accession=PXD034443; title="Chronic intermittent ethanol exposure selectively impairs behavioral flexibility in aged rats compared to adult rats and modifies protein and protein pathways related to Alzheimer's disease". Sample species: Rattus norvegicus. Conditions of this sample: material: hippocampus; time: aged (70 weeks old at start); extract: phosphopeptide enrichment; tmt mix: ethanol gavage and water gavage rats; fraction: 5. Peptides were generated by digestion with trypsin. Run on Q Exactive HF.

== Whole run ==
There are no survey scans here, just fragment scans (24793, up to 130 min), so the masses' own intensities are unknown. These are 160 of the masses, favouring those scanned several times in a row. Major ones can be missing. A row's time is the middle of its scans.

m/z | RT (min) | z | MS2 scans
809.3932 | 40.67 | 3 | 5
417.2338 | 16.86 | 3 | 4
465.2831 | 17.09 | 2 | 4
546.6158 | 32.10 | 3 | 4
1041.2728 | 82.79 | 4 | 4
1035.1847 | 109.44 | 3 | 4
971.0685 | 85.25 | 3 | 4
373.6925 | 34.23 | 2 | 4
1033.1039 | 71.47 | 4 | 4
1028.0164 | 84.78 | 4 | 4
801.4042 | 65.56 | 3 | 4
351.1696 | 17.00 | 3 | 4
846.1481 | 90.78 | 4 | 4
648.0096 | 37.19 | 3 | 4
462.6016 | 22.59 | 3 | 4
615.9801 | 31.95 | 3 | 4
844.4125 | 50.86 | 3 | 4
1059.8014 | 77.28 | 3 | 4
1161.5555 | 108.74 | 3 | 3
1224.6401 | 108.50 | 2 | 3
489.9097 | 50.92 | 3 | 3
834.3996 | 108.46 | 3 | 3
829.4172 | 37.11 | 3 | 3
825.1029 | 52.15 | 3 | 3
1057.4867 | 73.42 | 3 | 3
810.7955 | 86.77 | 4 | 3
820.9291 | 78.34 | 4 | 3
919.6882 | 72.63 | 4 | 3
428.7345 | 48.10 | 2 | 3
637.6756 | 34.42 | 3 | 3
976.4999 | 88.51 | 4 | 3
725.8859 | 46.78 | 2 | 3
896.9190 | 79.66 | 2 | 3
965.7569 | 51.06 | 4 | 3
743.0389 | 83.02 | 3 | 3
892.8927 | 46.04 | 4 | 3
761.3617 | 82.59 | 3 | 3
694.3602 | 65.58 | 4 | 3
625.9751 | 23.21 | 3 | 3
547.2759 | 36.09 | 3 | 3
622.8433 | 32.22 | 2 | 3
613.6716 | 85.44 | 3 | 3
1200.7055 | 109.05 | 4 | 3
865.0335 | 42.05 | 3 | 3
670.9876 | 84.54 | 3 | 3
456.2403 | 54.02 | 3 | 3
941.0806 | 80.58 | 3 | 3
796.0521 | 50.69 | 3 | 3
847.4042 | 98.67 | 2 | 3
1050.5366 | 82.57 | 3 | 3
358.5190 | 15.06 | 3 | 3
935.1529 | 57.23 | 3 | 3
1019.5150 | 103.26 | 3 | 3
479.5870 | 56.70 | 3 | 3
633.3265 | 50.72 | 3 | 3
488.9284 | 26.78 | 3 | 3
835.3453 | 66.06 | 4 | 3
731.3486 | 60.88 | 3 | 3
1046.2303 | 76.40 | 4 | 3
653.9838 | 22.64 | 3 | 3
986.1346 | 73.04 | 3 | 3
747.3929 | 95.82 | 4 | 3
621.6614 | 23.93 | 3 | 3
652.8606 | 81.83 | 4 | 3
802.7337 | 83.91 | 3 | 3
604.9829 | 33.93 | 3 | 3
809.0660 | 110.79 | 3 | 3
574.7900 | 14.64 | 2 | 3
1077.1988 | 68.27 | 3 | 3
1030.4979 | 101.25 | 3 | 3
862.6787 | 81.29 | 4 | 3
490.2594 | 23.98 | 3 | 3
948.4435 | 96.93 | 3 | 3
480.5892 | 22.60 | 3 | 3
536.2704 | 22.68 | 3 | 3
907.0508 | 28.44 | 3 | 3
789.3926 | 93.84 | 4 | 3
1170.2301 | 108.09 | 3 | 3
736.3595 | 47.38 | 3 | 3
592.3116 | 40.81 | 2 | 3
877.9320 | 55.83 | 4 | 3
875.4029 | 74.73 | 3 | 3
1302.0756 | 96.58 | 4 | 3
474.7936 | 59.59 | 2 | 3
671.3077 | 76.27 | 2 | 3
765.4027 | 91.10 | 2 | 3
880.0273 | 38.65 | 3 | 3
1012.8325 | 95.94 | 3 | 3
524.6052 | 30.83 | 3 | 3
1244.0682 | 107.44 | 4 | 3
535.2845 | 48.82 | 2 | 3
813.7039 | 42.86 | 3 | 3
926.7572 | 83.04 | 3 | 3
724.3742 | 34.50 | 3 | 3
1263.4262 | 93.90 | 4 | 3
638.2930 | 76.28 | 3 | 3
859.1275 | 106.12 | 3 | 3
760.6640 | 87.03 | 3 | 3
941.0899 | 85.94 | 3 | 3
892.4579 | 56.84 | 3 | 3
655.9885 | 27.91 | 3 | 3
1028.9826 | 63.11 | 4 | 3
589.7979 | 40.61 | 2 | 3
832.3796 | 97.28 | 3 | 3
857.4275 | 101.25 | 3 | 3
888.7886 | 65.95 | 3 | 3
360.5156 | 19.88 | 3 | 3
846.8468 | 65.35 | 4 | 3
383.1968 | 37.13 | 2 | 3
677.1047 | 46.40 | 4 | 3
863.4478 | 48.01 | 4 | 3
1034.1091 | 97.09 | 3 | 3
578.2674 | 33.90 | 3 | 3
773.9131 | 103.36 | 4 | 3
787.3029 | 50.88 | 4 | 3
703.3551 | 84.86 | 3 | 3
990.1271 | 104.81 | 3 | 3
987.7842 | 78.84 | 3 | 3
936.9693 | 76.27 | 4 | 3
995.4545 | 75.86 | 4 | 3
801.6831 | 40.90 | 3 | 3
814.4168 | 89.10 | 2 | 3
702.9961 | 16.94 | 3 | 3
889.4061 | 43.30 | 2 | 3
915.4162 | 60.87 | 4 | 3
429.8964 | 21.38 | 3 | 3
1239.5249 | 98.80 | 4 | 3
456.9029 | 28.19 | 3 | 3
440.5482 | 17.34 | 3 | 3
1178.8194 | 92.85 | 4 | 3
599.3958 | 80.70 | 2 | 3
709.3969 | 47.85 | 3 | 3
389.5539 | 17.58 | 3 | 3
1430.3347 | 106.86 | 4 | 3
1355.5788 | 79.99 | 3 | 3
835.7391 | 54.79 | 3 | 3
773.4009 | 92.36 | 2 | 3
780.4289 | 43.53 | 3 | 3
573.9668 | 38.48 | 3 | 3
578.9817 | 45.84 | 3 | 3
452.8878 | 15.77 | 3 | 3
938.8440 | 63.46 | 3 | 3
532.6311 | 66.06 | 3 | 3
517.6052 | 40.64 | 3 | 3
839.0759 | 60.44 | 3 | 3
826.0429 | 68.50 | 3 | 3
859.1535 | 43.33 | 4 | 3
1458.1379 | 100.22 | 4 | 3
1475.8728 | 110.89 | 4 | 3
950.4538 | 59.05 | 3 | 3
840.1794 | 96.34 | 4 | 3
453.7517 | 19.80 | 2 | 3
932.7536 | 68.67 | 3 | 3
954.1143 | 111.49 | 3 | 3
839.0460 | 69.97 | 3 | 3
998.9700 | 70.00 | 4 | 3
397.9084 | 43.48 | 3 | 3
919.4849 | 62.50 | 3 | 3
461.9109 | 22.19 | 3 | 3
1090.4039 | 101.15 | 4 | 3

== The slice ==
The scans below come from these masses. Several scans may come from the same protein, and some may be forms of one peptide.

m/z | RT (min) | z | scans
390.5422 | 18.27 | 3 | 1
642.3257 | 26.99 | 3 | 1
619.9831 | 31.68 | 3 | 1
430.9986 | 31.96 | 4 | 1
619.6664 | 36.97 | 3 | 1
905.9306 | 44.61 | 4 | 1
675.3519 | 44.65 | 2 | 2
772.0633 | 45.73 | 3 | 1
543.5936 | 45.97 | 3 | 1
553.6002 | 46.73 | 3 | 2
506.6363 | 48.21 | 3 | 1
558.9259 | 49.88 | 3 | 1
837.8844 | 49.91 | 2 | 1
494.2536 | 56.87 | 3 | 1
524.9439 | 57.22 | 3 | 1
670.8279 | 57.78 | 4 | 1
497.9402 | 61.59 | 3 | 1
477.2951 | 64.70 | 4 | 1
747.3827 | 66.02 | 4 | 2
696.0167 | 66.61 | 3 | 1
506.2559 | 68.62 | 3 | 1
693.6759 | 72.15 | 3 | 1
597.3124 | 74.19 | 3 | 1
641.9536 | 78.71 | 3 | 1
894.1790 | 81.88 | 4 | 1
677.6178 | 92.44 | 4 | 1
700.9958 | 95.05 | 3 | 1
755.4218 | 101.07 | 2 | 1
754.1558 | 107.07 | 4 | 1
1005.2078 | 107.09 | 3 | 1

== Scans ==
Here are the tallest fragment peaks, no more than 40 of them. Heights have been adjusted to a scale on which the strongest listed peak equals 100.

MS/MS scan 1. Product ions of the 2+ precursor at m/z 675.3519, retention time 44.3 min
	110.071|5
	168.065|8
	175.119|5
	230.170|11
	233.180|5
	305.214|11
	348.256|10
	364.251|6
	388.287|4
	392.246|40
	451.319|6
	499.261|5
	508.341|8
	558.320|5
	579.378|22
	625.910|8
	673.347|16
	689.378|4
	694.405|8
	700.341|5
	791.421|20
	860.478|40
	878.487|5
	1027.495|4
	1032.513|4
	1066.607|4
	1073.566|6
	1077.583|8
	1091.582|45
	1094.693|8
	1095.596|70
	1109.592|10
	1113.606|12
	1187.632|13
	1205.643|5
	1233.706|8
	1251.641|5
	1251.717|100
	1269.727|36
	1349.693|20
Fragment assignments: y(1) +K[+304.2071] (451.319) | y(2) +G (508.341) | y(3) +A (579.378) | y(4) +D (694.405) | b(1) +[+304.2071]-S (392.246) | y(6)-H3PO4 (860.478) | b(3)-H3PO4 (558.320) | b(4)-H3PO4 (673.347) | a(1) (364.251) | parent (1349.693) | tag ion (305.214)
Putative peptide: [+304.2071]-SPS[+79.9663]DAGK[+304.2071] - 0.98

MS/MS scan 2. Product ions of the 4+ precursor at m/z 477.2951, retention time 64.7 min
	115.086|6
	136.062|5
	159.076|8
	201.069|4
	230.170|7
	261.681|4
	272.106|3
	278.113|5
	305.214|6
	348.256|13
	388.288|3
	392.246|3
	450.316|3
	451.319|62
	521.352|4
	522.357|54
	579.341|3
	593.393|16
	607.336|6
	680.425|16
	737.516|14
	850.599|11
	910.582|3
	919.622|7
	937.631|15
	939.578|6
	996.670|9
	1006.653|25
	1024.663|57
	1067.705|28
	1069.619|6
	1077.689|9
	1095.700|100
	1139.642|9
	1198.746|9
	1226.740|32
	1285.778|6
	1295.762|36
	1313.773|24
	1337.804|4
Fragment assignments: y(1) +K[+304.2071] (451.319) | y(2) +A (522.357) | y(2)(2+) (261.681) | y(3) +A (593.393) | y(4) +S (680.425) | b(1) +[+304.2071]-K[+304.2071] (737.516) | b(2) +L (850.599) | b(3) +S (937.631) | b(4) +S (1024.663) | b(5) +A (1095.700) | b(6) +M (1226.740) | b(7) +S (1313.773) | b(3)-H2O (919.622) | b(4)-H2O (1006.653) | b(5)-H2O (1077.689) | b(7)-H2O (1295.762) | a(4) (996.670) | a(5) (1067.705) | a(6) (1198.746) | a(7) (1285.778) | SA internal (159.076) | tag ion (305.214)
Putative peptide: [+304.2071]-K[+304.2071]LSSAMSAAK[+304.2071] - 0.99

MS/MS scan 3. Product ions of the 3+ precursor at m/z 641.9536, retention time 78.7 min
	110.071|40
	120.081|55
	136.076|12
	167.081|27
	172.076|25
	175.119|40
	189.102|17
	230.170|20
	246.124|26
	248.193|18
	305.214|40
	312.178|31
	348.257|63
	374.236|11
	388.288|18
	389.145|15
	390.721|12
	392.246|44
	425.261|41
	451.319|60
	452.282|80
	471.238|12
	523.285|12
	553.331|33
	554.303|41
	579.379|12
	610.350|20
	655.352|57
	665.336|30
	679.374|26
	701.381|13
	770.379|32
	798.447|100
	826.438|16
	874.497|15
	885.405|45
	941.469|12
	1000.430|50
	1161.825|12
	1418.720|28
Fragment assignments: y(1) +R (175.119) | y(2) +H (312.178) | y(3) +L (425.261) | y(4) +E (554.303) | y(5) +T (655.352) | y(6) +D (770.379) | y(7) +D (885.405) | y(8) +D (1000.430) | b(1) +[+304.2071]-F (452.282) | b(2) +T (553.331) | b(3) +G (610.350) | b(4)-H3PO4 (679.374) | b(5)-H3PO4 (826.438) | b(6)-H3PO4 (941.469) | imm H (110.071) | imm F (120.081) | tag ion (305.214)
Putative peptide: [+304.2071]-FTGS[+79.9663]FDDDTELHR - 0.99

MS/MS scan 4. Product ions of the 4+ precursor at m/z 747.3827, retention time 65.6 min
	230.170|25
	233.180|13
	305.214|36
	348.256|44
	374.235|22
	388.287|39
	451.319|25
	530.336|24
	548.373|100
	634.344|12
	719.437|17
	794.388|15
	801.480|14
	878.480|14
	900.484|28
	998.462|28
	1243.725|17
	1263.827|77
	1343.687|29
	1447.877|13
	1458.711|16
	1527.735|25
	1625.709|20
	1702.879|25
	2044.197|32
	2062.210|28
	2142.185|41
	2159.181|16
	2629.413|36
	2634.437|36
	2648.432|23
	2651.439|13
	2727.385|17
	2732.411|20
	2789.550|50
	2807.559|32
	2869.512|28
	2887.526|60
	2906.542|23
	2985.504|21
Fragment assignments: y(1) +K[+304.2071] (451.319) | y(2) +P (548.373) | y(6) (1263.827) | b(6) (998.462) | y(8)-H3PO4 (1447.877) | y(10)-H2O(2+) (878.480) | b(2)-H3PO4 (530.336) | b(4)-H2O (794.388) | b(6)-H3PO4 (900.484) | b(10)-H3PO4 (1343.687) | b(11)-H3PO4 (1458.711) | b(12)-H3PO4 (1625.709) | tag ion (305.214)
Putative peptide: [+304.2071]-RS[+79.9663]PSADQSLDDS[+79.9663]PSK[+304.2071]VPK[+304.2071] - 0.85

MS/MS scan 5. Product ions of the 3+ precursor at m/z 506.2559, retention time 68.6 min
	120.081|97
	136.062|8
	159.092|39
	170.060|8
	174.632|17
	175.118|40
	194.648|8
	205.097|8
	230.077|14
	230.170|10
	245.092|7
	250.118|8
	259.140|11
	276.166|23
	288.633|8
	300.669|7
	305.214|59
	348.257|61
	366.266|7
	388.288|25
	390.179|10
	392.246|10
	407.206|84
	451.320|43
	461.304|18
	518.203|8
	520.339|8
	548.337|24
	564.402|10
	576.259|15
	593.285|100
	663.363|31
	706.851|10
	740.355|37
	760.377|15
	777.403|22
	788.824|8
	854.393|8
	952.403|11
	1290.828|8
Fragment assignments: y(1) +R (175.118) | y(2) +T (276.166) | y(3) +M (407.206) | y(4) +W (593.285) | y(5) +F (740.355) | y(6) +N (854.393) | b(2) +DK[+304.2071] (548.337) | b(3) +D (663.363) | b(4) +N (777.403) | y(2)-NH3 (259.140) | y(3)-NH3 (390.179) | y(4)-NH3 (576.259) | y(4)-NH3(2+) (288.633) | y(7)-NH3 (952.403) | b(4)-NH3 (760.377) | a(2) (520.339) | DN internal (230.077) | imm F (120.081) | imm W (159.092) | tag ion (305.214)
Putative peptide: DK[+304.2071]DNFWMTR - 0.99

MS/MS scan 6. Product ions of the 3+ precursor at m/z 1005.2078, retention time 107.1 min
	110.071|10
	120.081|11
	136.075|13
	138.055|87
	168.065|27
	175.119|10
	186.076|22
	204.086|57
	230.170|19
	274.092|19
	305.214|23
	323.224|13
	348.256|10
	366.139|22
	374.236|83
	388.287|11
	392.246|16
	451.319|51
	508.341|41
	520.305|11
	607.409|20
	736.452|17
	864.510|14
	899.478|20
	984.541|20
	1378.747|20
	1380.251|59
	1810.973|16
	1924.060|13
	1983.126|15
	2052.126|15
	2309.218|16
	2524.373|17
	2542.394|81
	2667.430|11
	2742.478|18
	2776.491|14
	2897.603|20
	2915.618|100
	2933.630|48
Fragment assignments: y(1) +K[+304.2071] (451.319) | y(2) +G (508.341) | y(3) +V (607.409) | y(4) +E (736.452) | y(5) +Q (864.510) | b(1) +[+304.2071]-S (392.246) | y(21)-H3PO4 (2524.373) | b(15)-H3PO4 (1810.973) | b(16)-H3PO4 (1924.060) | b(17)-H3PO4 (2052.126) | b(19)-H3PO4 (2309.218) | imm F (120.081) | tag ion (305.214)
Putative peptide: [+304.2071]-SPPGS[+79.9663]ARPQELVGTFIQQEVGK[+304.2071] - 0.45 or [+304.2071]-SPPGSARPQELVGT[+79.9663]FIQQEVGK[+304.2071] - 0.25 or [+304.2071]-S[+79.9663]PPGSARPQELVGTFIQQEVGK[+304.2071] - 0.15
Positional isomers that this scan does not fully resolve.

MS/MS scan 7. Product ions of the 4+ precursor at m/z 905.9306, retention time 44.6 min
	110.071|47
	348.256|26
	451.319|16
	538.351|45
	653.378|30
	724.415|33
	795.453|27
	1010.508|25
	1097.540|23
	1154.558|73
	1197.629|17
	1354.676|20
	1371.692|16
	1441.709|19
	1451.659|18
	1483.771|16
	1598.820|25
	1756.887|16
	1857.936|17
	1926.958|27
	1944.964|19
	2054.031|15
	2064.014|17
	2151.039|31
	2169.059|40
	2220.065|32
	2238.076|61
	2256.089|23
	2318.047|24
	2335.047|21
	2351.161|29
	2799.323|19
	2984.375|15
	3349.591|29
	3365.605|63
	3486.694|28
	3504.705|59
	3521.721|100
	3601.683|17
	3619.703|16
Fragment assignments: y(1) +K[+304.2071] (451.319) | y(2) +S (538.351) | y(3) +D (653.378) | y(4) +A (724.415) | y(7) +GND (1010.508) | y(8) +S (1097.540) | y(9) +G (1154.558) | y(11) +SI (1354.676) | y(12) +S (1441.709) | b(4)-H3PO4 (795.453) | b(8)-H3PO4 (1197.629) | b(10)-H3PO4 (1371.692) | b(10)-H2O (1451.659) | b(12)-H3PO4 (1598.820) | b(14)-H3PO4 (1756.887) | b(15)-H3PO4 (1857.936) | b(16)-H3PO4 (1944.964) | b(18)-H3PO4 (2169.059) | b(19)-H3PO4 (2256.089) | b(25)-H3PO4 (2799.323) | imm H (110.071)
Putative peptide: [+304.2071]-RQHS[+79.9663]SESVSSINSATSHSSIGSGNDADSK[+304.2071] - 0.35 or [+304.2071]-RQHSSESVSS[+79.9663]INSATSHSSIGSGNDADSK[+304.2071] - 0.20 or [+304.2071]-RQHSSES[+79.9663]VSSINSATSHSSIGSGNDADSK[+304.2071] - 0.15 or [+304.2071]-RQHSS[+79.9663]ESVSSINSATSHSSIGSGNDADSK[+304.2071] - 0.10
Positional isomers that this scan does not fully resolve.

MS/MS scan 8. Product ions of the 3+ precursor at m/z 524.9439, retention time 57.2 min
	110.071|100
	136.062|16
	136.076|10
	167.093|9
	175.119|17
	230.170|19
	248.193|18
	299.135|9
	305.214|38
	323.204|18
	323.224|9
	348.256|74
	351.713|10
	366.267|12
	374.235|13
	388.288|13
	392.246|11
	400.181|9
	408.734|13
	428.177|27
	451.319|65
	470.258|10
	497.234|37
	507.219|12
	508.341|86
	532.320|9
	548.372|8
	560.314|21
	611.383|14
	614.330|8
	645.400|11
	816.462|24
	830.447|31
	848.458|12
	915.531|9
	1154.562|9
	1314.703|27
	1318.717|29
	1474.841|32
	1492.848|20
Fragment assignments: y(1) +K[+304.2071] (451.319) | y(2) +G (508.341) | y(3) +H (645.400) | y(3)(2+) (323.204) | y(4)(2+) +G (351.713) | y(6) +GG (816.462) | y(6)(2+) (408.734) | y(7) +V (915.531) | b(2)-H3PO4 (560.314) | b(6)-H3PO4 (830.447) | imm H (110.071) | tag ion (305.214)
Putative peptide: [+304.2071]-S[+79.9663]WVGGGHGK[+304.2071] - 0.99

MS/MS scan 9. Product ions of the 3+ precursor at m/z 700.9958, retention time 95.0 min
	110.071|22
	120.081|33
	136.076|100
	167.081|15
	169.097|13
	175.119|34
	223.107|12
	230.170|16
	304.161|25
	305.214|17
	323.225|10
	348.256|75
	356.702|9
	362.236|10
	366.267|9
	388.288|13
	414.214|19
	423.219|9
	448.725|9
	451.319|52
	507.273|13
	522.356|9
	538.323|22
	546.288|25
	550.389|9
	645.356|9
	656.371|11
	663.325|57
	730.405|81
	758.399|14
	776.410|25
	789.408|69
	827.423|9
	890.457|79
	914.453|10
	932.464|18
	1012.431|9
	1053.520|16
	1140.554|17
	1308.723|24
Fragment assignments: y(1) +R (175.119) | y(2) +E (304.161) | y(4) +LE (546.288) | y(5) +V (645.356) | y(7) +SG (789.408) | y(8) +T (890.457) | y(9) +Y (1053.520) | y(10) +S (1140.554) | b(2) +[+304.2071]-DS (507.273) | b(4)-H3PO4 (663.325) | b(5)-H3PO4 (776.410) | imm Y (136.076) | tag ion (305.214)
Putative peptide: [+304.2071]-DSS[+79.9663]SLSSYTSGVLEER - 0.45 or [+304.2071]-DSSS[+79.9663]LSSYTSGVLEER - 0.40 or [+304.2071]-DSSSLS[+79.9663]SYTSGVLEER - 0.10
Positional isomers that this scan does not fully resolve.

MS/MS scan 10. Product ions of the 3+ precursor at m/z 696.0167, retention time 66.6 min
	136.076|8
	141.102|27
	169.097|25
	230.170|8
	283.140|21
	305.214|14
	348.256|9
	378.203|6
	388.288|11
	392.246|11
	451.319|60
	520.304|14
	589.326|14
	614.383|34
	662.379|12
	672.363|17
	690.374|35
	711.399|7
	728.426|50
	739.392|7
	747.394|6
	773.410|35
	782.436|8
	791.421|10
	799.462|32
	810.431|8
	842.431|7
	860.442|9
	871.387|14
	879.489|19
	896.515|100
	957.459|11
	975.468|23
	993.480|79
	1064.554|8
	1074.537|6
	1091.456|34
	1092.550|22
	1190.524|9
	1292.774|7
Fragment assignments: y(1) +K[+304.2071] (451.319) | y(2) +Y (614.383) | y(3) +N (728.426) | y(4) +A (799.462) | y(5) +P (896.515) | b(1) +[+304.2071]-S (392.246) | b(2) +Q (520.304) | b(7) (1091.456) | b(8) +V (1190.524) | y(3)-NH3 (711.399) | y(4)-NH3 (782.436) | y(5)-NH3 (879.489) | b(3)-H3PO4 (589.326) | b(4)-H3PO4 (690.374) | b(5)-H3PO4 (791.421) | b(5)-H2O (871.387) | b(7)-H3PO4 (993.480) | b(8)-H3PO4 (1092.550) | PA-CO internal (141.102) | PA internal (169.097) | PAN internal (283.140) | imm Y (136.076) | tag ion (305.214)
Putative peptide: [+304.2071]-SQS[+79.9663]TTSDVPANYK[+304.2071] - 0.90 or [+304.2071]-SQST[+79.9663]TSDVPANYK[+304.2071] - 0.05
Positional isomers that this scan does not fully resolve.

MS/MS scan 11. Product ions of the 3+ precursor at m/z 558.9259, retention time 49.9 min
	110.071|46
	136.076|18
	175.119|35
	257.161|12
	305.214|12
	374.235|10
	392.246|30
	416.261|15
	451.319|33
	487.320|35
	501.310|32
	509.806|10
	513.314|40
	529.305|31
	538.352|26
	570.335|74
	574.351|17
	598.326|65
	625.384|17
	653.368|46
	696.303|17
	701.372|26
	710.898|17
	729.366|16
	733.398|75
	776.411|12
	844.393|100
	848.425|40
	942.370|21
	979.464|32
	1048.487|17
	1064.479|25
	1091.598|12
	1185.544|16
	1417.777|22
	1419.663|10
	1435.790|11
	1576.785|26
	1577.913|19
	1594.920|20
Fragment assignments: y(1) +R (175.119) | y(4) +AVA (416.261) | y(5) +P (513.314) | y(5)(2+) (257.161) | y(6) +G (570.335) | y(7) +Y (733.398) | y(8) +D (848.425) | y(9) +M (979.464) | b(1) +[+304.2071]-S (392.246) | b(2) +H (529.305) | b(3) +S[+79.9663] (696.303) | b(5) +MD (942.370) | y(10)-H3PO4 (1048.487) | y(11)-H3PO4 (1185.544) | b(3)-H3PO4 (598.326) | b(4)-H3PO4 (729.366) | b(5)-H3PO4 (844.393) | b(7)-H3PO4 (1064.479) | a(2) (501.310) | imm H (110.071) | imm Y (136.076) | tag ion (305.214)
Putative peptide: [+304.2071]-SHS[+79.9663]MDYGPAVAR - 0.99

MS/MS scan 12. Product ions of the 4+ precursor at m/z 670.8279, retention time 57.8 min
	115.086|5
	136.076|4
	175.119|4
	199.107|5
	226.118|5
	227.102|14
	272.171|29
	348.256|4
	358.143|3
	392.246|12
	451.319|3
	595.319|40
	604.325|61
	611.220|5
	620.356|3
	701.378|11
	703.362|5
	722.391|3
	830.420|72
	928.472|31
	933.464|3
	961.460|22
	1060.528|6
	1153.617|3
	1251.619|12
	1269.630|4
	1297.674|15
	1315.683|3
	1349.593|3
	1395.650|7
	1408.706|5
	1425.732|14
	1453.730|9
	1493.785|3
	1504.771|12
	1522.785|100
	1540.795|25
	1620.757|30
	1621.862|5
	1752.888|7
Fragment assignments: y(1) +R (175.119) | y(2) +P (272.171) | y(5) +PPE (595.319) | y(12) (1395.650) | y(14) +PQ (1620.757) | b(1) +[+304.2071]-S (392.246) | b(3) +PD (604.325) | b(4) +P (701.378) | b(5) +E (830.420) | b(6) +M (961.460) | b(7) +V (1060.528) | y(10)-H3PO4 (1153.617) | y(12)-H3PO4 (1297.674) | y(13)-H3PO4 (1425.732) | y(14)-H3PO4 (1522.785) | y(15)-H3PO4 (1621.862) | y(16)-H3PO4 (1752.888) | a(6) (933.464) | PE-CO internal (199.107) | PQ internal (226.118) | PE internal (227.102) | PEM internal (358.143)
Putative peptide: [+304.2071]-SPDPEMVPQGSPVRHS[+79.9663]PPEPR - 0.70 or [+304.2071]-SPDPEMVPQGS[+79.9663]PVRHSPPEPR - 0.25
Positional isomers that this scan does not fully resolve.

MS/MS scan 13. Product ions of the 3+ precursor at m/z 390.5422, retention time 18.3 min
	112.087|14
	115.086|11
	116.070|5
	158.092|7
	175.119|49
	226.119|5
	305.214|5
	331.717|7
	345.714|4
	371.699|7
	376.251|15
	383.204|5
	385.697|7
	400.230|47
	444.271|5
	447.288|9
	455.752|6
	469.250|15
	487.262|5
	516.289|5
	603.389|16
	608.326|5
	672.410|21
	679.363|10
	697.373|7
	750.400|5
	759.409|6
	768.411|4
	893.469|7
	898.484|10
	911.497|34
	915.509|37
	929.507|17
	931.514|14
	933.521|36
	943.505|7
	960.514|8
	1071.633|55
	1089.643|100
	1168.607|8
Fragment assignments: y(1) +R (175.119) | y(3) +PQ (400.230) | b(1) +[+304.2071]-A (376.251) | b(2) +A (447.288) | b(3) +R (603.389) | b(4)(2+) +S[+79.9663] (385.697) | y(1)-NH3 (158.092) | y(3)-NH3 (383.204) | y(4)-H3PO4 (469.250) | b(4)-H3PO4 (672.410) | imm R-NH3 (112.087) | tag ion (305.214)
Putative peptide: [+304.2071]-AARS[+79.9663]PQR - 0.99

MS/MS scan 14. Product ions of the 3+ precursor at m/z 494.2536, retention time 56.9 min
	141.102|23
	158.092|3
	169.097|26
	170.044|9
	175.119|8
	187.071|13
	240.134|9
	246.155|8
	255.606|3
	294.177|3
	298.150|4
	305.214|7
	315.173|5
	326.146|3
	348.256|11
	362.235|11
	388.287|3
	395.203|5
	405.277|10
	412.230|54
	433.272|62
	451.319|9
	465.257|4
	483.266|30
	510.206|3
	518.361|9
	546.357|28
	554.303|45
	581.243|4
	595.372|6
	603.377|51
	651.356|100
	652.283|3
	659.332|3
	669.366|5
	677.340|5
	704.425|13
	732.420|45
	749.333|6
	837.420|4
Fragment assignments: y(1) +R (175.119) | y(2) +A (246.155) | y(4) +PS[+79.9663] (510.206) | y(4)(2+) (255.606) | y(5) +A (581.243) | y(6) +A (652.283) | y(7) +P (749.333) | b(1) +[+304.2071]-G (362.235) | b(2) +A (433.272) | b(3) +I (546.357) | b(4) +G (603.377) | b(5) +E (732.420) | y(1)-NH3 (158.092) | y(3)-H3PO4 (315.173) | y(4)-H3PO4 (412.230) | y(5)-H3PO4 (483.266) | y(6)-H3PO4 (554.303) | y(7)-H3PO4 (651.356) | y(9)-H3PO4 (837.420) | a(2) (405.277) | a(3) (518.361) | a(5) (704.425) | PA-CO internal (141.102) | PA internal (169.097) | GE internal (187.071) | PAA internal (240.134) | tag ion (305.214)
Putative peptide: [+304.2071]-GAIGEPAAPS[+79.9663]AR - 0.99

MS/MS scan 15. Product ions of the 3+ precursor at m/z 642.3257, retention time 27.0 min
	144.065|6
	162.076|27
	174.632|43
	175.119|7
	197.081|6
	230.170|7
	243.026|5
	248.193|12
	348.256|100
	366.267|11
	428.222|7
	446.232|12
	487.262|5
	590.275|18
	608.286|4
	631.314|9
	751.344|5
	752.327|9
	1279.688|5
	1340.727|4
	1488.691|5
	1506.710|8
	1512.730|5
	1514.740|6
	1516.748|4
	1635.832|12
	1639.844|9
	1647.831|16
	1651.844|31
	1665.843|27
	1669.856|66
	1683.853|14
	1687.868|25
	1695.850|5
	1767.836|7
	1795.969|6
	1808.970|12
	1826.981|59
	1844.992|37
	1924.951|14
Fragment assignments: y(1) +R (175.119) | y(4) +PSQ (487.262) | y(6) +GS (631.314) | y(9) +K[+304.2071]SE (1279.688) | b(8)-H3PO4 (1340.727) | parent (1924.951)
Putative peptide: [+304.2071]-S[+79.9663]SSK[+304.2071]SEGSPSQR - 0.30 or [+304.2071]-SSS[+79.9663]K[+304.2071]SEGSPSQR - 0.20 or [+304.2071]-SS[+79.9663]SK[+304.2071]SEGSPSQR - 0.20 or [+304.2071]-SSSK[+304.2071]S[+79.9663]EGSPSQR - 0.15
Positional isomers that this scan does not fully resolve.

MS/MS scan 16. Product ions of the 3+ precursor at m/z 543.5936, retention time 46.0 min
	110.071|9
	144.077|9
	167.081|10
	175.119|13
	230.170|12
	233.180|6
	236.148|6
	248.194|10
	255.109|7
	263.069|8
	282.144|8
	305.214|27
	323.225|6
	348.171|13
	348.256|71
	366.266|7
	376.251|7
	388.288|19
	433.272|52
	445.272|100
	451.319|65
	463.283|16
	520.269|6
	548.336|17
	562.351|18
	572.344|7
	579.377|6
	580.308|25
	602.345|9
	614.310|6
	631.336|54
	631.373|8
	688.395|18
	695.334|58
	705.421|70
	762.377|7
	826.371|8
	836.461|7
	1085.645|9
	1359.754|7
Fragment assignments: y(1) +K[+304.2071] (451.319) | y(2) +Q (579.377) | b(1) +[+304.2071]-Q (433.272) | b(2) +M[+15.9949] (580.308) | b(3) +D (695.334) | b(4) +M (826.371) | y(2)-NH3 (562.351) | y(4)-H3PO4 (705.421) | y(5)-H3PO4 (836.461) | b(3)-CH4SO (631.336) | b(4)-CH4SO (762.377) | tag ion (305.214)
Putative peptide: [+304.2071]-QM[+15.9949]DMGS[+79.9663]QK[+304.2071] - 0.99

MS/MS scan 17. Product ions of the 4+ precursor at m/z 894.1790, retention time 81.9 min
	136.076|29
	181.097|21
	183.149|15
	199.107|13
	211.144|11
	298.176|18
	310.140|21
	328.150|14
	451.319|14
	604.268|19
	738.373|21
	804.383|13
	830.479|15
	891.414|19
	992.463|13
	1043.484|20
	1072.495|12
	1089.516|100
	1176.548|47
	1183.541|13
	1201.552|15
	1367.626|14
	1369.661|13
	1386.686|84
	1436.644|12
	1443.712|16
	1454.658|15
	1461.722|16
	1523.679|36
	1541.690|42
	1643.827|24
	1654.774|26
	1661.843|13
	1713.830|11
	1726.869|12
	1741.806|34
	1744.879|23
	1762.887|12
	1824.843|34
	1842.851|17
Fragment assignments: y(5) (604.268) | y(7) +SL (804.383) | y(8) +S (891.414) | y(9) +T (992.463) | y(10) +P (1089.516) | y(11) +S (1176.548) | y(13) +PL (1386.686) | y(16) +PTE (1713.830) | b(6) (1043.484) | b(8) +TG (1201.552) | y(10)-NH3 (1072.495) | y(13)-NH3 (1369.661) | b(5)-H3PO4 (830.479) | b(8)-H2O (1183.541) | b(10)-H2O (1367.626) | b(11)-H2O (1454.658) | b(12)-H3PO4 (1461.722) | b(12)-H2O (1541.690) | b(13)-H2O (1654.774) | b(14)-H3PO4 (1661.843) | b(14)-H2O (1741.806) | b(15)-H3PO4 (1762.887) | b(15)-H2O (1842.851) | TP-H2O internal (181.097) | PL-CO internal (183.149) | TP internal (199.107) | PL internal (211.144) | PLS internal (298.176) | PTE-H2O internal (310.140) | PTE internal (328.150)
Putative peptide: [+304.2071]-RSNS[+79.9663]VDTGPSSSLSTPTEPLSPTSSLGEERN - 0.50 or [+304.2071]-RS[+79.9663]NSVDTGPSSSLSTPTEPLSPTSSLGEERN - 0.40
Positional isomers that this scan does not fully resolve.

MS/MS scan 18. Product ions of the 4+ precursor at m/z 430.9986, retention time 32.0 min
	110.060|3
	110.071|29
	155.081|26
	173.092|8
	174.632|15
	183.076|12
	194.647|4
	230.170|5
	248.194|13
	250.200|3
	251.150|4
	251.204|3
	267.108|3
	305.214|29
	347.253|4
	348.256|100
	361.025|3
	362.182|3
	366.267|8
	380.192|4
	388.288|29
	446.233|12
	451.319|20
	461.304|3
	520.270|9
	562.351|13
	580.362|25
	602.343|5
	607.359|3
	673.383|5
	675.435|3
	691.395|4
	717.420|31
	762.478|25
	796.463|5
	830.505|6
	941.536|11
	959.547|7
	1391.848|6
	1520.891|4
Fragment assignments: y(1) +K[+304.2071] (451.319) | y(2) +E (580.362) | y(3) +H (717.420) | y(4) +L (830.505) | y(5) +E (959.547) | y(6) +K[+304.2071] (1391.848) | y(7) +E (1520.891) | y(8)(2+) +A (796.463) | y(2)-H2O (562.351) | y(5)-H2O (941.536) | b(2)-H2O (183.076) | a(2) (173.092) | ELH-H2O internal (362.182) | ELH internal (380.192) | EK[+304.2071]E-H2O internal (673.383) | K[+304.2071]EL internal (675.435) | EK[+304.2071]E internal (691.395) | imm H (110.071) | tag ion (305.214)
Putative peptide: EAEK[+304.2071]ELHEK[+304.2071] - 0.99

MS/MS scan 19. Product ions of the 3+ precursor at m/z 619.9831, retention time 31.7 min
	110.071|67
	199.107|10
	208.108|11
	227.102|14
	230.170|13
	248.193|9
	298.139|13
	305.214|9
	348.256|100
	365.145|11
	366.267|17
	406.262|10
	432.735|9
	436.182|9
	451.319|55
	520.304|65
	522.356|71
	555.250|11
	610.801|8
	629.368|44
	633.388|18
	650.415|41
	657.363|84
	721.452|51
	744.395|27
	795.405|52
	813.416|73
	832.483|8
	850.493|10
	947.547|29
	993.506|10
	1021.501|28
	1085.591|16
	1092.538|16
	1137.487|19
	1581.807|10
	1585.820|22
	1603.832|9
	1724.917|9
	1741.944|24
Fragment assignments: y(1) +K[+304.2071] (451.319) | y(2) +A (522.356) | y(3) +Q (650.415) | y(4) +A (721.452) | y(5) +E (850.493) | y(6) +P (947.547) | b(1) +[+304.2071]-T (406.262) | b(2) +N (520.304) | b(3) +H (657.363) | b(4) +S (744.395) | b(7) +S[+79.9663]PE (1137.487) | y(3)-NH3 (633.388) | y(5)-H2O (832.483) | b(5)-H3PO4 (813.416) | a(3) (629.368) | PE-CO internal (199.107) | PE internal (227.102) | PEA internal (298.139) | imm H (110.071) | tag ion (305.214)
Putative peptide: [+304.2071]-TNHSS[+79.9663]PEAQAK[+304.2071] - 0.99

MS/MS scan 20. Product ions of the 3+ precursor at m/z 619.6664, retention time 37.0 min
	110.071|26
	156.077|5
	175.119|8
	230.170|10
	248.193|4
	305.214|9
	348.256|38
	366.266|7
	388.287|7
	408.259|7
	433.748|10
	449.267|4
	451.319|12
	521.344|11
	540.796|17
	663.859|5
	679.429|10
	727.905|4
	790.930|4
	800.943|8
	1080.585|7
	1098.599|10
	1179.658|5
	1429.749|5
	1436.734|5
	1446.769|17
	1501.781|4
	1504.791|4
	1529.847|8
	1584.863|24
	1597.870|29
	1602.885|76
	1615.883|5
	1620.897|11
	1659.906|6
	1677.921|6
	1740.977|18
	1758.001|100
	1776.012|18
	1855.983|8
Fragment assignments: y(1) +K[+304.2071] (451.319) | y(3) +VE (679.429) | b(5)-H3PO4(2+) (433.748) | b(7)-H3PO4 (1080.585) | b(7)-H3PO4(2+) (540.796) | b(8)-H3PO4 (1179.658) | imm H (110.071) | tag ion (305.214)
Putative peptide: [+304.2071]-QRAHS[+79.9663]VDVEK[+304.2071] - 0.90

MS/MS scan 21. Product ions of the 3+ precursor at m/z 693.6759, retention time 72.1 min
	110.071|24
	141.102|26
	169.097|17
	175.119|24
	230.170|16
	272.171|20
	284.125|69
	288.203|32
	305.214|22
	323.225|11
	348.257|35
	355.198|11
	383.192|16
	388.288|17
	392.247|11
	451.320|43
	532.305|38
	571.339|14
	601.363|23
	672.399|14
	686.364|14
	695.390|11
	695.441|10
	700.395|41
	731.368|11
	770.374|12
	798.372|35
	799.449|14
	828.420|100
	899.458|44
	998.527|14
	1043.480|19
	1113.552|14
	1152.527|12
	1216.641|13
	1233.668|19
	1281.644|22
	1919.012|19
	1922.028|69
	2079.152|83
Fragment assignments: y(1) +R (175.119) | y(2) +L (288.203) | y(6) (731.368) | y(7) +P (828.420) | y(8) +A (899.458) | y(9) +V (998.527) | y(10) +D (1113.552) | y(12) +PA (1281.644) | b(1) +[+304.2071]-S (392.247) | b(5) (798.372) | b(3)-H3PO4 (532.305) | b(5)-H3PO4 (700.395) | a(5) (770.374) | PAD internal (284.125) | PADV internal (383.192) | tag ion (305.214)
Putative peptide: [+304.2071]-SAS[+79.9663]PAPADVAPAQEDLR - 0.99

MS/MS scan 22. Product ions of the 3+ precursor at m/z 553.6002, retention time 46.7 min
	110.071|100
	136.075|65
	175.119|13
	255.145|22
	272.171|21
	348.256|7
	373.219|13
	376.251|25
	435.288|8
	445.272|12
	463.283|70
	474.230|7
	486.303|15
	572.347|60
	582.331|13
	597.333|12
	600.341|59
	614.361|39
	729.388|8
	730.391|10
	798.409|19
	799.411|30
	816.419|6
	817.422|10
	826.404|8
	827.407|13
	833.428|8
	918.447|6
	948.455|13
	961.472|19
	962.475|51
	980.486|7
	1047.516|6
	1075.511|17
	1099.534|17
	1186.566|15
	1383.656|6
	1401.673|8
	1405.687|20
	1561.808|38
Fragment assignments: y(1) +R (175.119) | y(2) +P (272.171) | y(3) +T (373.219) | y(4) +L (486.303) | y(5) +Q (614.361) | y(6) +D (729.388) | b(1) +[+304.2071]-A (376.251) | b(2) +S (463.283) | b(3) +H (600.341) | y(2)-NH3 (255.145) | y(5)-NH3 (597.333) | y(7)-H3PO4 (798.409) | y(8)-H3PO4 (961.472) | b(2)-H2O (445.272) | b(3)-H2O (582.331) | b(6)-H3PO4(2+) (474.230) | b(7)-H3PO4 (1075.511) | a(1) (348.256) | a(2) (435.288) | a(3) (572.347) | imm H (110.071) | imm Y (136.075)
Putative peptide: [+304.2071]-ASHYS[+79.9663]DQLTPR - 0.99

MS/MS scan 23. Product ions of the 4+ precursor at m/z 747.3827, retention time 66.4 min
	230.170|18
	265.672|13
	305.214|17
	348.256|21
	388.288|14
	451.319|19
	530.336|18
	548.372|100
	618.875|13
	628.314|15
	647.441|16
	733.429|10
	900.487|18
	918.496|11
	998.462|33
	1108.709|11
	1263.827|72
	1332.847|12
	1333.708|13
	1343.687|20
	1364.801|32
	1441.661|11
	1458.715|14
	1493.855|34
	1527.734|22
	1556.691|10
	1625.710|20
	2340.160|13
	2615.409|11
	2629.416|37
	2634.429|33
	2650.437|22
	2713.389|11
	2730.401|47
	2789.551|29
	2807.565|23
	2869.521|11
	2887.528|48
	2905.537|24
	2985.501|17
Same precursor as scan 4. The peaks in common include that scan's b(6), y(1), y(2) and y(6).
Fragment assignments: y(1) +K[+304.2071] (451.319) | y(2) +P (548.372) | y(3) +V (647.441) | y(6) +PSK[+304.2071] (1263.827) | b(2) +[+304.2071]-RS[+79.9663] (628.314) | b(6) (998.462) | b(10) (1441.661) | b(11) +D (1556.691) | y(7)-H3PO4 (1332.847) | b(2)-H3PO4 (530.336) | b(2)-H3PO4(2+) (265.672) | b(6)-H3PO4 (900.487) | b(10)-H3PO4 (1343.687) | b(11)-H3PO4 (1458.715) | b(12)-H3PO4 (1625.710) | tag ion (305.214)
Putative peptide: [+304.2071]-RS[+79.9663]PSADQSLDDS[+79.9663]PSK[+304.2071]VPK[+304.2071] - 0.90

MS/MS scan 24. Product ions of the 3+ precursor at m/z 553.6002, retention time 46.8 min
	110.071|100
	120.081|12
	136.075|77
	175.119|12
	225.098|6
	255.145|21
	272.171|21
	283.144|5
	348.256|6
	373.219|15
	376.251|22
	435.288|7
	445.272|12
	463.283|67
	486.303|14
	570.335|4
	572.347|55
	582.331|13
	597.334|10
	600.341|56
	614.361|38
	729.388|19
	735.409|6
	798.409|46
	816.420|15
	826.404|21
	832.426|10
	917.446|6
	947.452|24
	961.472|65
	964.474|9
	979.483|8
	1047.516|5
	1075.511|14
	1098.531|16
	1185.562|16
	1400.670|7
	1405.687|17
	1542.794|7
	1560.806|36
Same precursor as scan 22 and at about the same time. The peaks in common include that scan's b(2), b(3), y(1), y(2), y(3), y(4), y(5) and y(6).
Fragment assignments: y(1) +R (175.119) | y(2) +P (272.171) | y(3) +T (373.219) | y(4) +L (486.303) | y(5) +Q (614.361) | y(6) +D (729.388) | b(1) +[+304.2071]-A (376.251) | b(2) +S (463.283) | b(3) +H (600.341) | y(2)-NH3 (255.145) | y(5)-NH3 (597.334) | y(7)-H3PO4 (798.409) | y(8)-H3PO4 (961.472) | y(9)-H3PO4 (1098.531) | y(10)-H3PO4 (1185.562) | b(2)-H2O (445.272) | b(3)-H2O (582.331) | b(5)-H3PO4 (832.426) | b(6)-H3PO4 (947.452) | b(7)-H3PO4 (1075.511) | a(1) (348.256) | a(2) (435.288) | a(3) (572.347) | SH internal (225.098) | imm H (110.071) | imm Y (136.075)
Putative peptide: [+304.2071]-ASHYS[+79.9663]DQLTPR - 0.99

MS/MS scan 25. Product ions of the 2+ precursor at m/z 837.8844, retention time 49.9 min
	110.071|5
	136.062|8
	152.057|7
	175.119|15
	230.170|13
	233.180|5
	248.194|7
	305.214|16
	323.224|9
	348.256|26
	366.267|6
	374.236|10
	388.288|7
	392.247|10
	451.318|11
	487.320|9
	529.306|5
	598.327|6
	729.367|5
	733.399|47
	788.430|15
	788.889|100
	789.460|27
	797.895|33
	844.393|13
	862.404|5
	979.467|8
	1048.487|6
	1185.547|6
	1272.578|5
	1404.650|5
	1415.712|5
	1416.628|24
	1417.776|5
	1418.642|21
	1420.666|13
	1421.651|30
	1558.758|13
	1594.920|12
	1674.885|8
Same neutral mass as scan 11, at another charge and at about the same time. Recurring here: that scan's b(1), b(2), y(1), y(7) and y(9).
Fragment assignments: y(1) +R (175.119) | y(7) (733.399) | y(9) +MD (979.467) | b(1) +[+304.2071]-S (392.247) | b(2) +H (529.306) | y(10)-H3PO4 (1048.487) | y(11)-H3PO4 (1185.547) | b(3)-H3PO4 (598.327) | b(4)-H3PO4 (729.367) | b(5)-H3PO4 (844.393) | imm H (110.071) | tag ion (305.214)
Putative peptide: [+304.2071]-SHS[+79.9663]MDYGPAVAR - 0.99

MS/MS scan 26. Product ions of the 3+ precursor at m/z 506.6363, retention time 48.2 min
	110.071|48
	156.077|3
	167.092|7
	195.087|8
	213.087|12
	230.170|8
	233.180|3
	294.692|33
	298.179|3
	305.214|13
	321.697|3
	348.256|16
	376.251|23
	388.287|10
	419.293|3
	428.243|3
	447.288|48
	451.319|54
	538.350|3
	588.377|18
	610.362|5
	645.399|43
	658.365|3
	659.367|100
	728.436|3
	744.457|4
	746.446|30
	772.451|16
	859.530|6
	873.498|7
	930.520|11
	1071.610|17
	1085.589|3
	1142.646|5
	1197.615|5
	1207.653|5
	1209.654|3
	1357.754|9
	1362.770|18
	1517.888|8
Fragment assignments: y(1) +K[+304.2071] (451.319) | y(2) +H (588.377) | y(2)(2+) (294.692) | y(3) +G (645.399) | y(4) +T (746.446) | y(5) +I (859.530) | y(7) +PD (1071.610) | y(8) +A (1142.646) | b(1) +[+304.2071]-A (376.251) | b(2) +A (447.288) | b(4) +PD (659.367) | b(5) +I (772.451) | b(6) +T (873.498) | b(7) +G (930.520) | y(4)-H2O (728.436) | a(1) (348.256) | a(2) (419.293) | a(5) (744.457) | parent (1517.888) | GH-CO internal (167.092) | GH internal (195.087) | PD internal (213.087) | imm H (110.071) | tag ion (305.214)
Putative peptide: [+304.2071]-AAPDITGHK[+304.2071] - 0.99

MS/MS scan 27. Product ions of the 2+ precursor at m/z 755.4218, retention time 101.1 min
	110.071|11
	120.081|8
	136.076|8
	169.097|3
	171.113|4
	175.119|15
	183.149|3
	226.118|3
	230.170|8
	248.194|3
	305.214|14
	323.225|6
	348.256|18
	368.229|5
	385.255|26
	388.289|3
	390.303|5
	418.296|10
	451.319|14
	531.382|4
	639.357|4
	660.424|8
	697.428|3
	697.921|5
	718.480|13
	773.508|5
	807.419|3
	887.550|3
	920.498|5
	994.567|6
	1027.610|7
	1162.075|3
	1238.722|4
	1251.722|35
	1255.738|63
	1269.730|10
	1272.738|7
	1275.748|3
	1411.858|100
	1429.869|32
Fragment assignments: y(1) +R (175.119) | y(3) +PI (385.255) | b(1) +[+304.2071]-I (418.296) | b(2) +L (531.382) | b(3) +E (660.424) | b(4) +I (773.508) | b(5) +N (887.550) | y(3)-NH3 (368.229) | y(6)-H3PO4 (639.357) | y(9)-H3PO4 (994.567) | b(7)-H3PO4 (1027.610) | a(1) (390.303) | tag ion (305.214)
Putative peptide: [+304.2071]-ILEINGT[+79.9663]PIR - 0.99

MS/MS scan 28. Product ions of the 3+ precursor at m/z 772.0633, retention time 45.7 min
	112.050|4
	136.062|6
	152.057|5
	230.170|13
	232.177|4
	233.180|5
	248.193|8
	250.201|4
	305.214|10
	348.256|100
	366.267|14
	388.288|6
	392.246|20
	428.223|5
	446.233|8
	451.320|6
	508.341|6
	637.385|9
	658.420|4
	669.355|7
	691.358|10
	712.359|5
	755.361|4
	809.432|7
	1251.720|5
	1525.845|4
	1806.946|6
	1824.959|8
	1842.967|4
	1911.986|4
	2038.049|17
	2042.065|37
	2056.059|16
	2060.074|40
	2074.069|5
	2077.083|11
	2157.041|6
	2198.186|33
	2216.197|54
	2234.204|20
Compared with scan 1, this peptide measures about 964.48 Da heavier. Recurring here: that scan's b(1), y(1) and y(2).
Fragment assignments: y(1) +K[+304.2071] (451.320) | y(2) +G (508.341) | y(3) +E (637.385) | y(5) +GD (809.432) | b(1) +[+304.2071]-S (392.246) | b(4) +PSD (691.358) | b(7) +AGK[+304.2071] (1251.720) | y(10)-H3PO4 (1525.845) | y(13)-H3PO4 (1824.959) | tag ion (305.214)
Putative peptide: [+304.2071]-SPSDAGK[+304.2071]SS[+79.9663]GDEGK[+304.2071] - 0.55 or [+304.2071]-SPSDAGK[+304.2071]S[+79.9663]SGDEGK[+304.2071] - 0.30
Positional isomers that this scan does not fully resolve.

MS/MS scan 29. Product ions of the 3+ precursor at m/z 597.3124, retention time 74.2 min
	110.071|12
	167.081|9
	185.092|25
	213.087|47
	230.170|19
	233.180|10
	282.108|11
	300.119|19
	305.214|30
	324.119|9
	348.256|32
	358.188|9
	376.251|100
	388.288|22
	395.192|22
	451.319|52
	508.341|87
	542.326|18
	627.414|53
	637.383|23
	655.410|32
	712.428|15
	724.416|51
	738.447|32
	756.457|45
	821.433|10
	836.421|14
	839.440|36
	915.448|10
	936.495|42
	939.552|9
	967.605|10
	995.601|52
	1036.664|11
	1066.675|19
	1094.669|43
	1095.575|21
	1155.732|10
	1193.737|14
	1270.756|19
Fragment assignments: y(1) +K[+304.2071] (451.319) | y(2) +G (508.341) | y(3) +E (637.383) | y(4) +S (724.416) | y(5) +D (839.440) | y(6) +P (936.495) | b(1) +[+304.2071]-A (376.251) | y(5)-H2O (821.433) | b(3)-H3PO4 (542.326) | b(4)-H3PO4 (655.410) | b(5)-H3PO4 (756.457) | b(5)-H2O (836.421) | a(1) (348.256) | PD-CO internal (185.092) | PD internal (213.087) | PDS-H2O internal (282.108) | PDS internal (300.119) | tag ion (305.214)
Putative peptide: [+304.2071]-APS[+79.9663]LTPDSEGK[+304.2071] - 0.98

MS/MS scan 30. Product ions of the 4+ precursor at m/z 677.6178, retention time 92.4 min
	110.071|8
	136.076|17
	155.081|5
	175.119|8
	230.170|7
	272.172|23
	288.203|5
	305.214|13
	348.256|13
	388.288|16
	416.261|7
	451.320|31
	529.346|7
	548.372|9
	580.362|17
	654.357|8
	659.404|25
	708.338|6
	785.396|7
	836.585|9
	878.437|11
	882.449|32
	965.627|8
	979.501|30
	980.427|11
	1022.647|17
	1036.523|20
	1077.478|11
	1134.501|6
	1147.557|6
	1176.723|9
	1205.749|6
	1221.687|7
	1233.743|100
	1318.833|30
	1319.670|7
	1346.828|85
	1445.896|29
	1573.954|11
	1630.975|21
Fragment assignments: y(1) +R (175.119) | y(2) +P (272.172) | y(8) (980.427) | y(9) +P (1077.478) | y(10) +G (1134.501) | b(2) +[+304.2071]-VK[+304.2071] (836.585) | b(3) +E (965.627) | b(4) +G (1022.647) | b(6) +PG (1176.723) | b(7) +G (1233.743) | b(8) +I (1346.828) | b(9) +V (1445.896) | b(10) +Q (1573.954) | b(11) +G (1630.975) | y(6)-H3PO4 (654.357) | y(7)-H3PO4 (785.396) | y(8)-H3PO4 (882.449) | y(9)-H3PO4 (979.501) | y(10)-H3PO4 (1036.523) | a(7) (1205.749) | a(8) (1318.833) | GP internal (155.081) | tag ion (305.214)
Putative peptide: [+304.2071]-VK[+304.2071]EGPGGIVQGPPMLEAS[+79.9663]PR - 0.99

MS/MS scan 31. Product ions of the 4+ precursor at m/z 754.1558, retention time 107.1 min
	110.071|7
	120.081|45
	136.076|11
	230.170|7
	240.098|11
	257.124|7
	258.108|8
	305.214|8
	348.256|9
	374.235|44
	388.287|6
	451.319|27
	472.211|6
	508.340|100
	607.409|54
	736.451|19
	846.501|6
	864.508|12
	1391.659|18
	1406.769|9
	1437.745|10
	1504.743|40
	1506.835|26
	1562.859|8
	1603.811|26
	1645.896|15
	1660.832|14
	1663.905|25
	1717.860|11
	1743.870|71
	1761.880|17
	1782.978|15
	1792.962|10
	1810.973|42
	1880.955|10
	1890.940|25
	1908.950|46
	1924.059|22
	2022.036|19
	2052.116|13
Fragment assignments: y(1) +K[+304.2071] (451.319) | y(2) +G (508.340) | y(3) +V (607.409) | y(4) +E (736.451) | y(5) +Q (864.508) | b(1) +[+304.2071]-S[+79.9663] (472.211) | b(10) (1391.659) | b(11) +L (1504.743) | b(12) +V (1603.811) | b(13) +G (1660.832) | b(14) +T (1761.880) | b(15) +F (1908.950) | b(16) +I (2022.036) | y(5)-H2O (846.501) | b(11)-H3PO4 (1406.769) | b(13)-H3PO4 (1562.859) | b(14)-H3PO4 (1663.905) | b(14)-H2O (1743.870) | b(15)-H3PO4 (1810.973) | b(15)-H2O (1890.940) | b(16)-H3PO4 (1924.059) | b(17)-H3PO4 (2052.116) | a(15) (1880.955) | QE-H2O internal (240.098) | QQ internal (257.124) | QE internal (258.108) | imm F (120.081) | tag ion (305.214)
Putative peptide: [+304.2071]-S[+79.9663]PPGSARPQELVGTFIQQEVGK[+304.2071] - 0.98

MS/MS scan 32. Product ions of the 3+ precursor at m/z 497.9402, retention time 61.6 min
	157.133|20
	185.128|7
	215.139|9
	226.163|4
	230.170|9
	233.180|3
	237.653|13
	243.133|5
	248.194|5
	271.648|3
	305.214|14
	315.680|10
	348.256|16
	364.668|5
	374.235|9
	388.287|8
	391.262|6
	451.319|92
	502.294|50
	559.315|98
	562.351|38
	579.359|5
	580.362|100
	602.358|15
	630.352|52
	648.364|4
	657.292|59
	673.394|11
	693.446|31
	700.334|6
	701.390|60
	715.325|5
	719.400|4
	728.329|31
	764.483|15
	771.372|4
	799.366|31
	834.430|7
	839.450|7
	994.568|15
Fragment assignments: y(1) +K[+304.2071] (451.319) | y(1)(2+) (226.163) | y(2) +E (580.362) | y(3) +L (693.446) | y(4) +A (764.483) | b(3) +[+304.2071]-S[+79.9663]QG (657.292) | b(4) +A (728.329) | b(5) +A (799.366) | y(2)-H2O (562.351) | y(4)-NH3(2+) (374.235) | b(2)-H3PO4 (502.294) | b(3)-H3PO4 (559.315) | b(4)-H3PO4 (630.352) | b(5)-H3PO4 (701.390) | a(4) (700.334) | a(5) (771.372) | AL-CO internal (157.133) | AL internal (185.128) | LE-CO internal (215.139) | LE internal (243.133) | tag ion (305.214)
Putative peptide: [+304.2071]-S[+79.9663]QGAALEK[+304.2071] - 0.99

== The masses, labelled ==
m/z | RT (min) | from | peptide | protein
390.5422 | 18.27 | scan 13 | [+304.2071]-AARS[+79.9663]PQR | Ccsap
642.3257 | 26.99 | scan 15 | [+304.2071]-S[+79.9663]SSK[+304.2071]SEGSPSQR (site uncertain) | Map4k4
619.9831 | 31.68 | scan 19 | [+304.2071]-TNHSS[+79.9663]PEAQAK[+304.2071] | Map4k4
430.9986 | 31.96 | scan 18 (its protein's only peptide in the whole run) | EAEK[+304.2071]ELHEK[+304.2071] | Septin6 (rests on one peptide)
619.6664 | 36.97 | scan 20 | [+304.2071]-QRAHS[+79.9663]VDVEK[+304.2071] | Ccsap
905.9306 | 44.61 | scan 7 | [+304.2071]-RQHS[+79.9663]SESVSSINSATSHSSIGSGNDADSK[+304.2071] (site uncertain) | Nav3
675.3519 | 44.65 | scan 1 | [+304.2071]-SPS[+79.9663]DAGK[+304.2071] | Nav3
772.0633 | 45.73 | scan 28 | [+304.2071]-SPSDAGK[+304.2071]SS[+79.9663]GDEGK[+304.2071] (site uncertain) | Nav3
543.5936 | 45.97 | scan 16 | [+304.2071]-QM[+15.9949]DMGS[+79.9663]QK[+304.2071] | Ccsap
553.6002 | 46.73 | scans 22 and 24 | [+304.2071]-ASHYS[+79.9663]DQLTPR | Sec16a
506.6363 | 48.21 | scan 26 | [+304.2071]-AAPDITGHK[+304.2071] | Nptn
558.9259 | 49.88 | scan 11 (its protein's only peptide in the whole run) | [+304.2071]-SHS[+79.9663]MDYGPAVAR | Trmt9b (rests on one peptide)
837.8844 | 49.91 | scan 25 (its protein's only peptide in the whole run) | [+304.2071]-SHS[+79.9663]MDYGPAVAR | Trmt9b (rests on one peptide)
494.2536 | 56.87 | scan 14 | [+304.2071]-GAIGEPAAPS[+79.9663]AR | Ccsap
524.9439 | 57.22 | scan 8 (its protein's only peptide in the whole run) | [+304.2071]-S[+79.9663]WVGGGHGK[+304.2071] | Clec16a (rests on one peptide)
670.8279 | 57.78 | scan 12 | [+304.2071]-SPDPEMVPQGSPVRHS[+79.9663]PPEPR (site uncertain) | Sec16a
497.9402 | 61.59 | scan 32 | [+304.2071]-S[+79.9663]QGAALEK[+304.2071] | Mdh1
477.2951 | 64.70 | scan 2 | [+304.2071]-K[+304.2071]LSSAMSAAK[+304.2071] | Mdh1
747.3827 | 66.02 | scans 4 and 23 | [+304.2071]-RS[+79.9663]PSADQSLDDS[+79.9663]PSK[+304.2071]VPK[+304.2071] | Kcnq2
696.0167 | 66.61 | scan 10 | [+304.2071]-SQS[+79.9663]TTSDVPANYK[+304.2071] (site uncertain) | Tbc1d22b
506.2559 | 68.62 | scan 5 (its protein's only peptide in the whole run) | DK[+304.2071]DNFWMTR | Actr2 (rests on one peptide)
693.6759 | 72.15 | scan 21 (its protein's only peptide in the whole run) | [+304.2071]-SAS[+79.9663]PAPADVAPAQEDLR | G3bp1 (rests on one peptide)
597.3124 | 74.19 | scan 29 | [+304.2071]-APS[+79.9663]LTPDSEGK[+304.2071] | Sec16a
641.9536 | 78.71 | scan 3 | [+304.2071]-FTGS[+79.9663]FDDDTELHR | Sec16a
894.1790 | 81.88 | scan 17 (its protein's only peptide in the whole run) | [+304.2071]-RSNS[+79.9663]VDTGPSSSLSTPTEPLSPTSSLGEERN (site uncertain) | Gys1 (rests on one peptide)
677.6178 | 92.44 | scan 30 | [+304.2071]-VK[+304.2071]EGPGGIVQGPPMLEAS[+79.9663]PR | Cdc42ep4
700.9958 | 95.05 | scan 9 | [+304.2071]-DSS[+79.9663]SLSSYTSGVLEER (site uncertain) | Cdc42ep4
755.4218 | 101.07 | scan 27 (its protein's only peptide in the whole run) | [+304.2071]-ILEINGT[+79.9663]PIR | Limk1 (rests on one peptide)
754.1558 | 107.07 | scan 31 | [+304.2071]-S[+79.9663]PPGSARPQELVGTFIQQEVGK[+304.2071] | Sec16a
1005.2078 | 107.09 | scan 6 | [+304.2071]-SPPGS[+79.9663]ARPQELVGTFIQQEVGK[+304.2071] (site uncertain) | Sec16a

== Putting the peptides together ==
- Scans 1, 7 and 28: 3 peptides of Neuron navigator 3 (Nav3, A0A8I6ANV3). These scans cover residues 1038-1051 and 1666-1694 of its 2363 residues.
- Scans 2 and 32: 2 peptides of Malate dehydrogenase, cytoplasmic (Mdh1, O88989). These scans cover residues 111-118 and 239-248 of its 334 residues.
- Scans 3, 6, 12, 22, 24, 29 and 31: 5 peptides of Protein transport protein sec16 (Sec16a, A0A8I5ZTA3). These scans cover residues 546-567, 1229-1239, 1327-1339, 2031-2051 and 2087-2097 of its 2366 residues.
- Scans 9 and 30: 2 peptides of CDC42 effector protein (Rho GTPase binding) 4 (Predicted), isoform CRA_a (Cdc42ep4, A0A8I5Y758). These scans cover residues 236-255 and 300-315 of its 350 residues.
- Scans 13, 14, 16 and 20: 4 peptides of Similar to 1700054N08Rik protein (Predicted) (Ccsap, A6KIZ1). These scans cover residues 70-81, 148-154, 175-182 and 218-227 of its 252 residues.
- Scans 15 and 19: 2 peptides of non-specific serine/threonine protein kinase (Map4k4, A0A0G2K7W4). These scans cover residues 574-584 and 784-795 of its 1382 residues.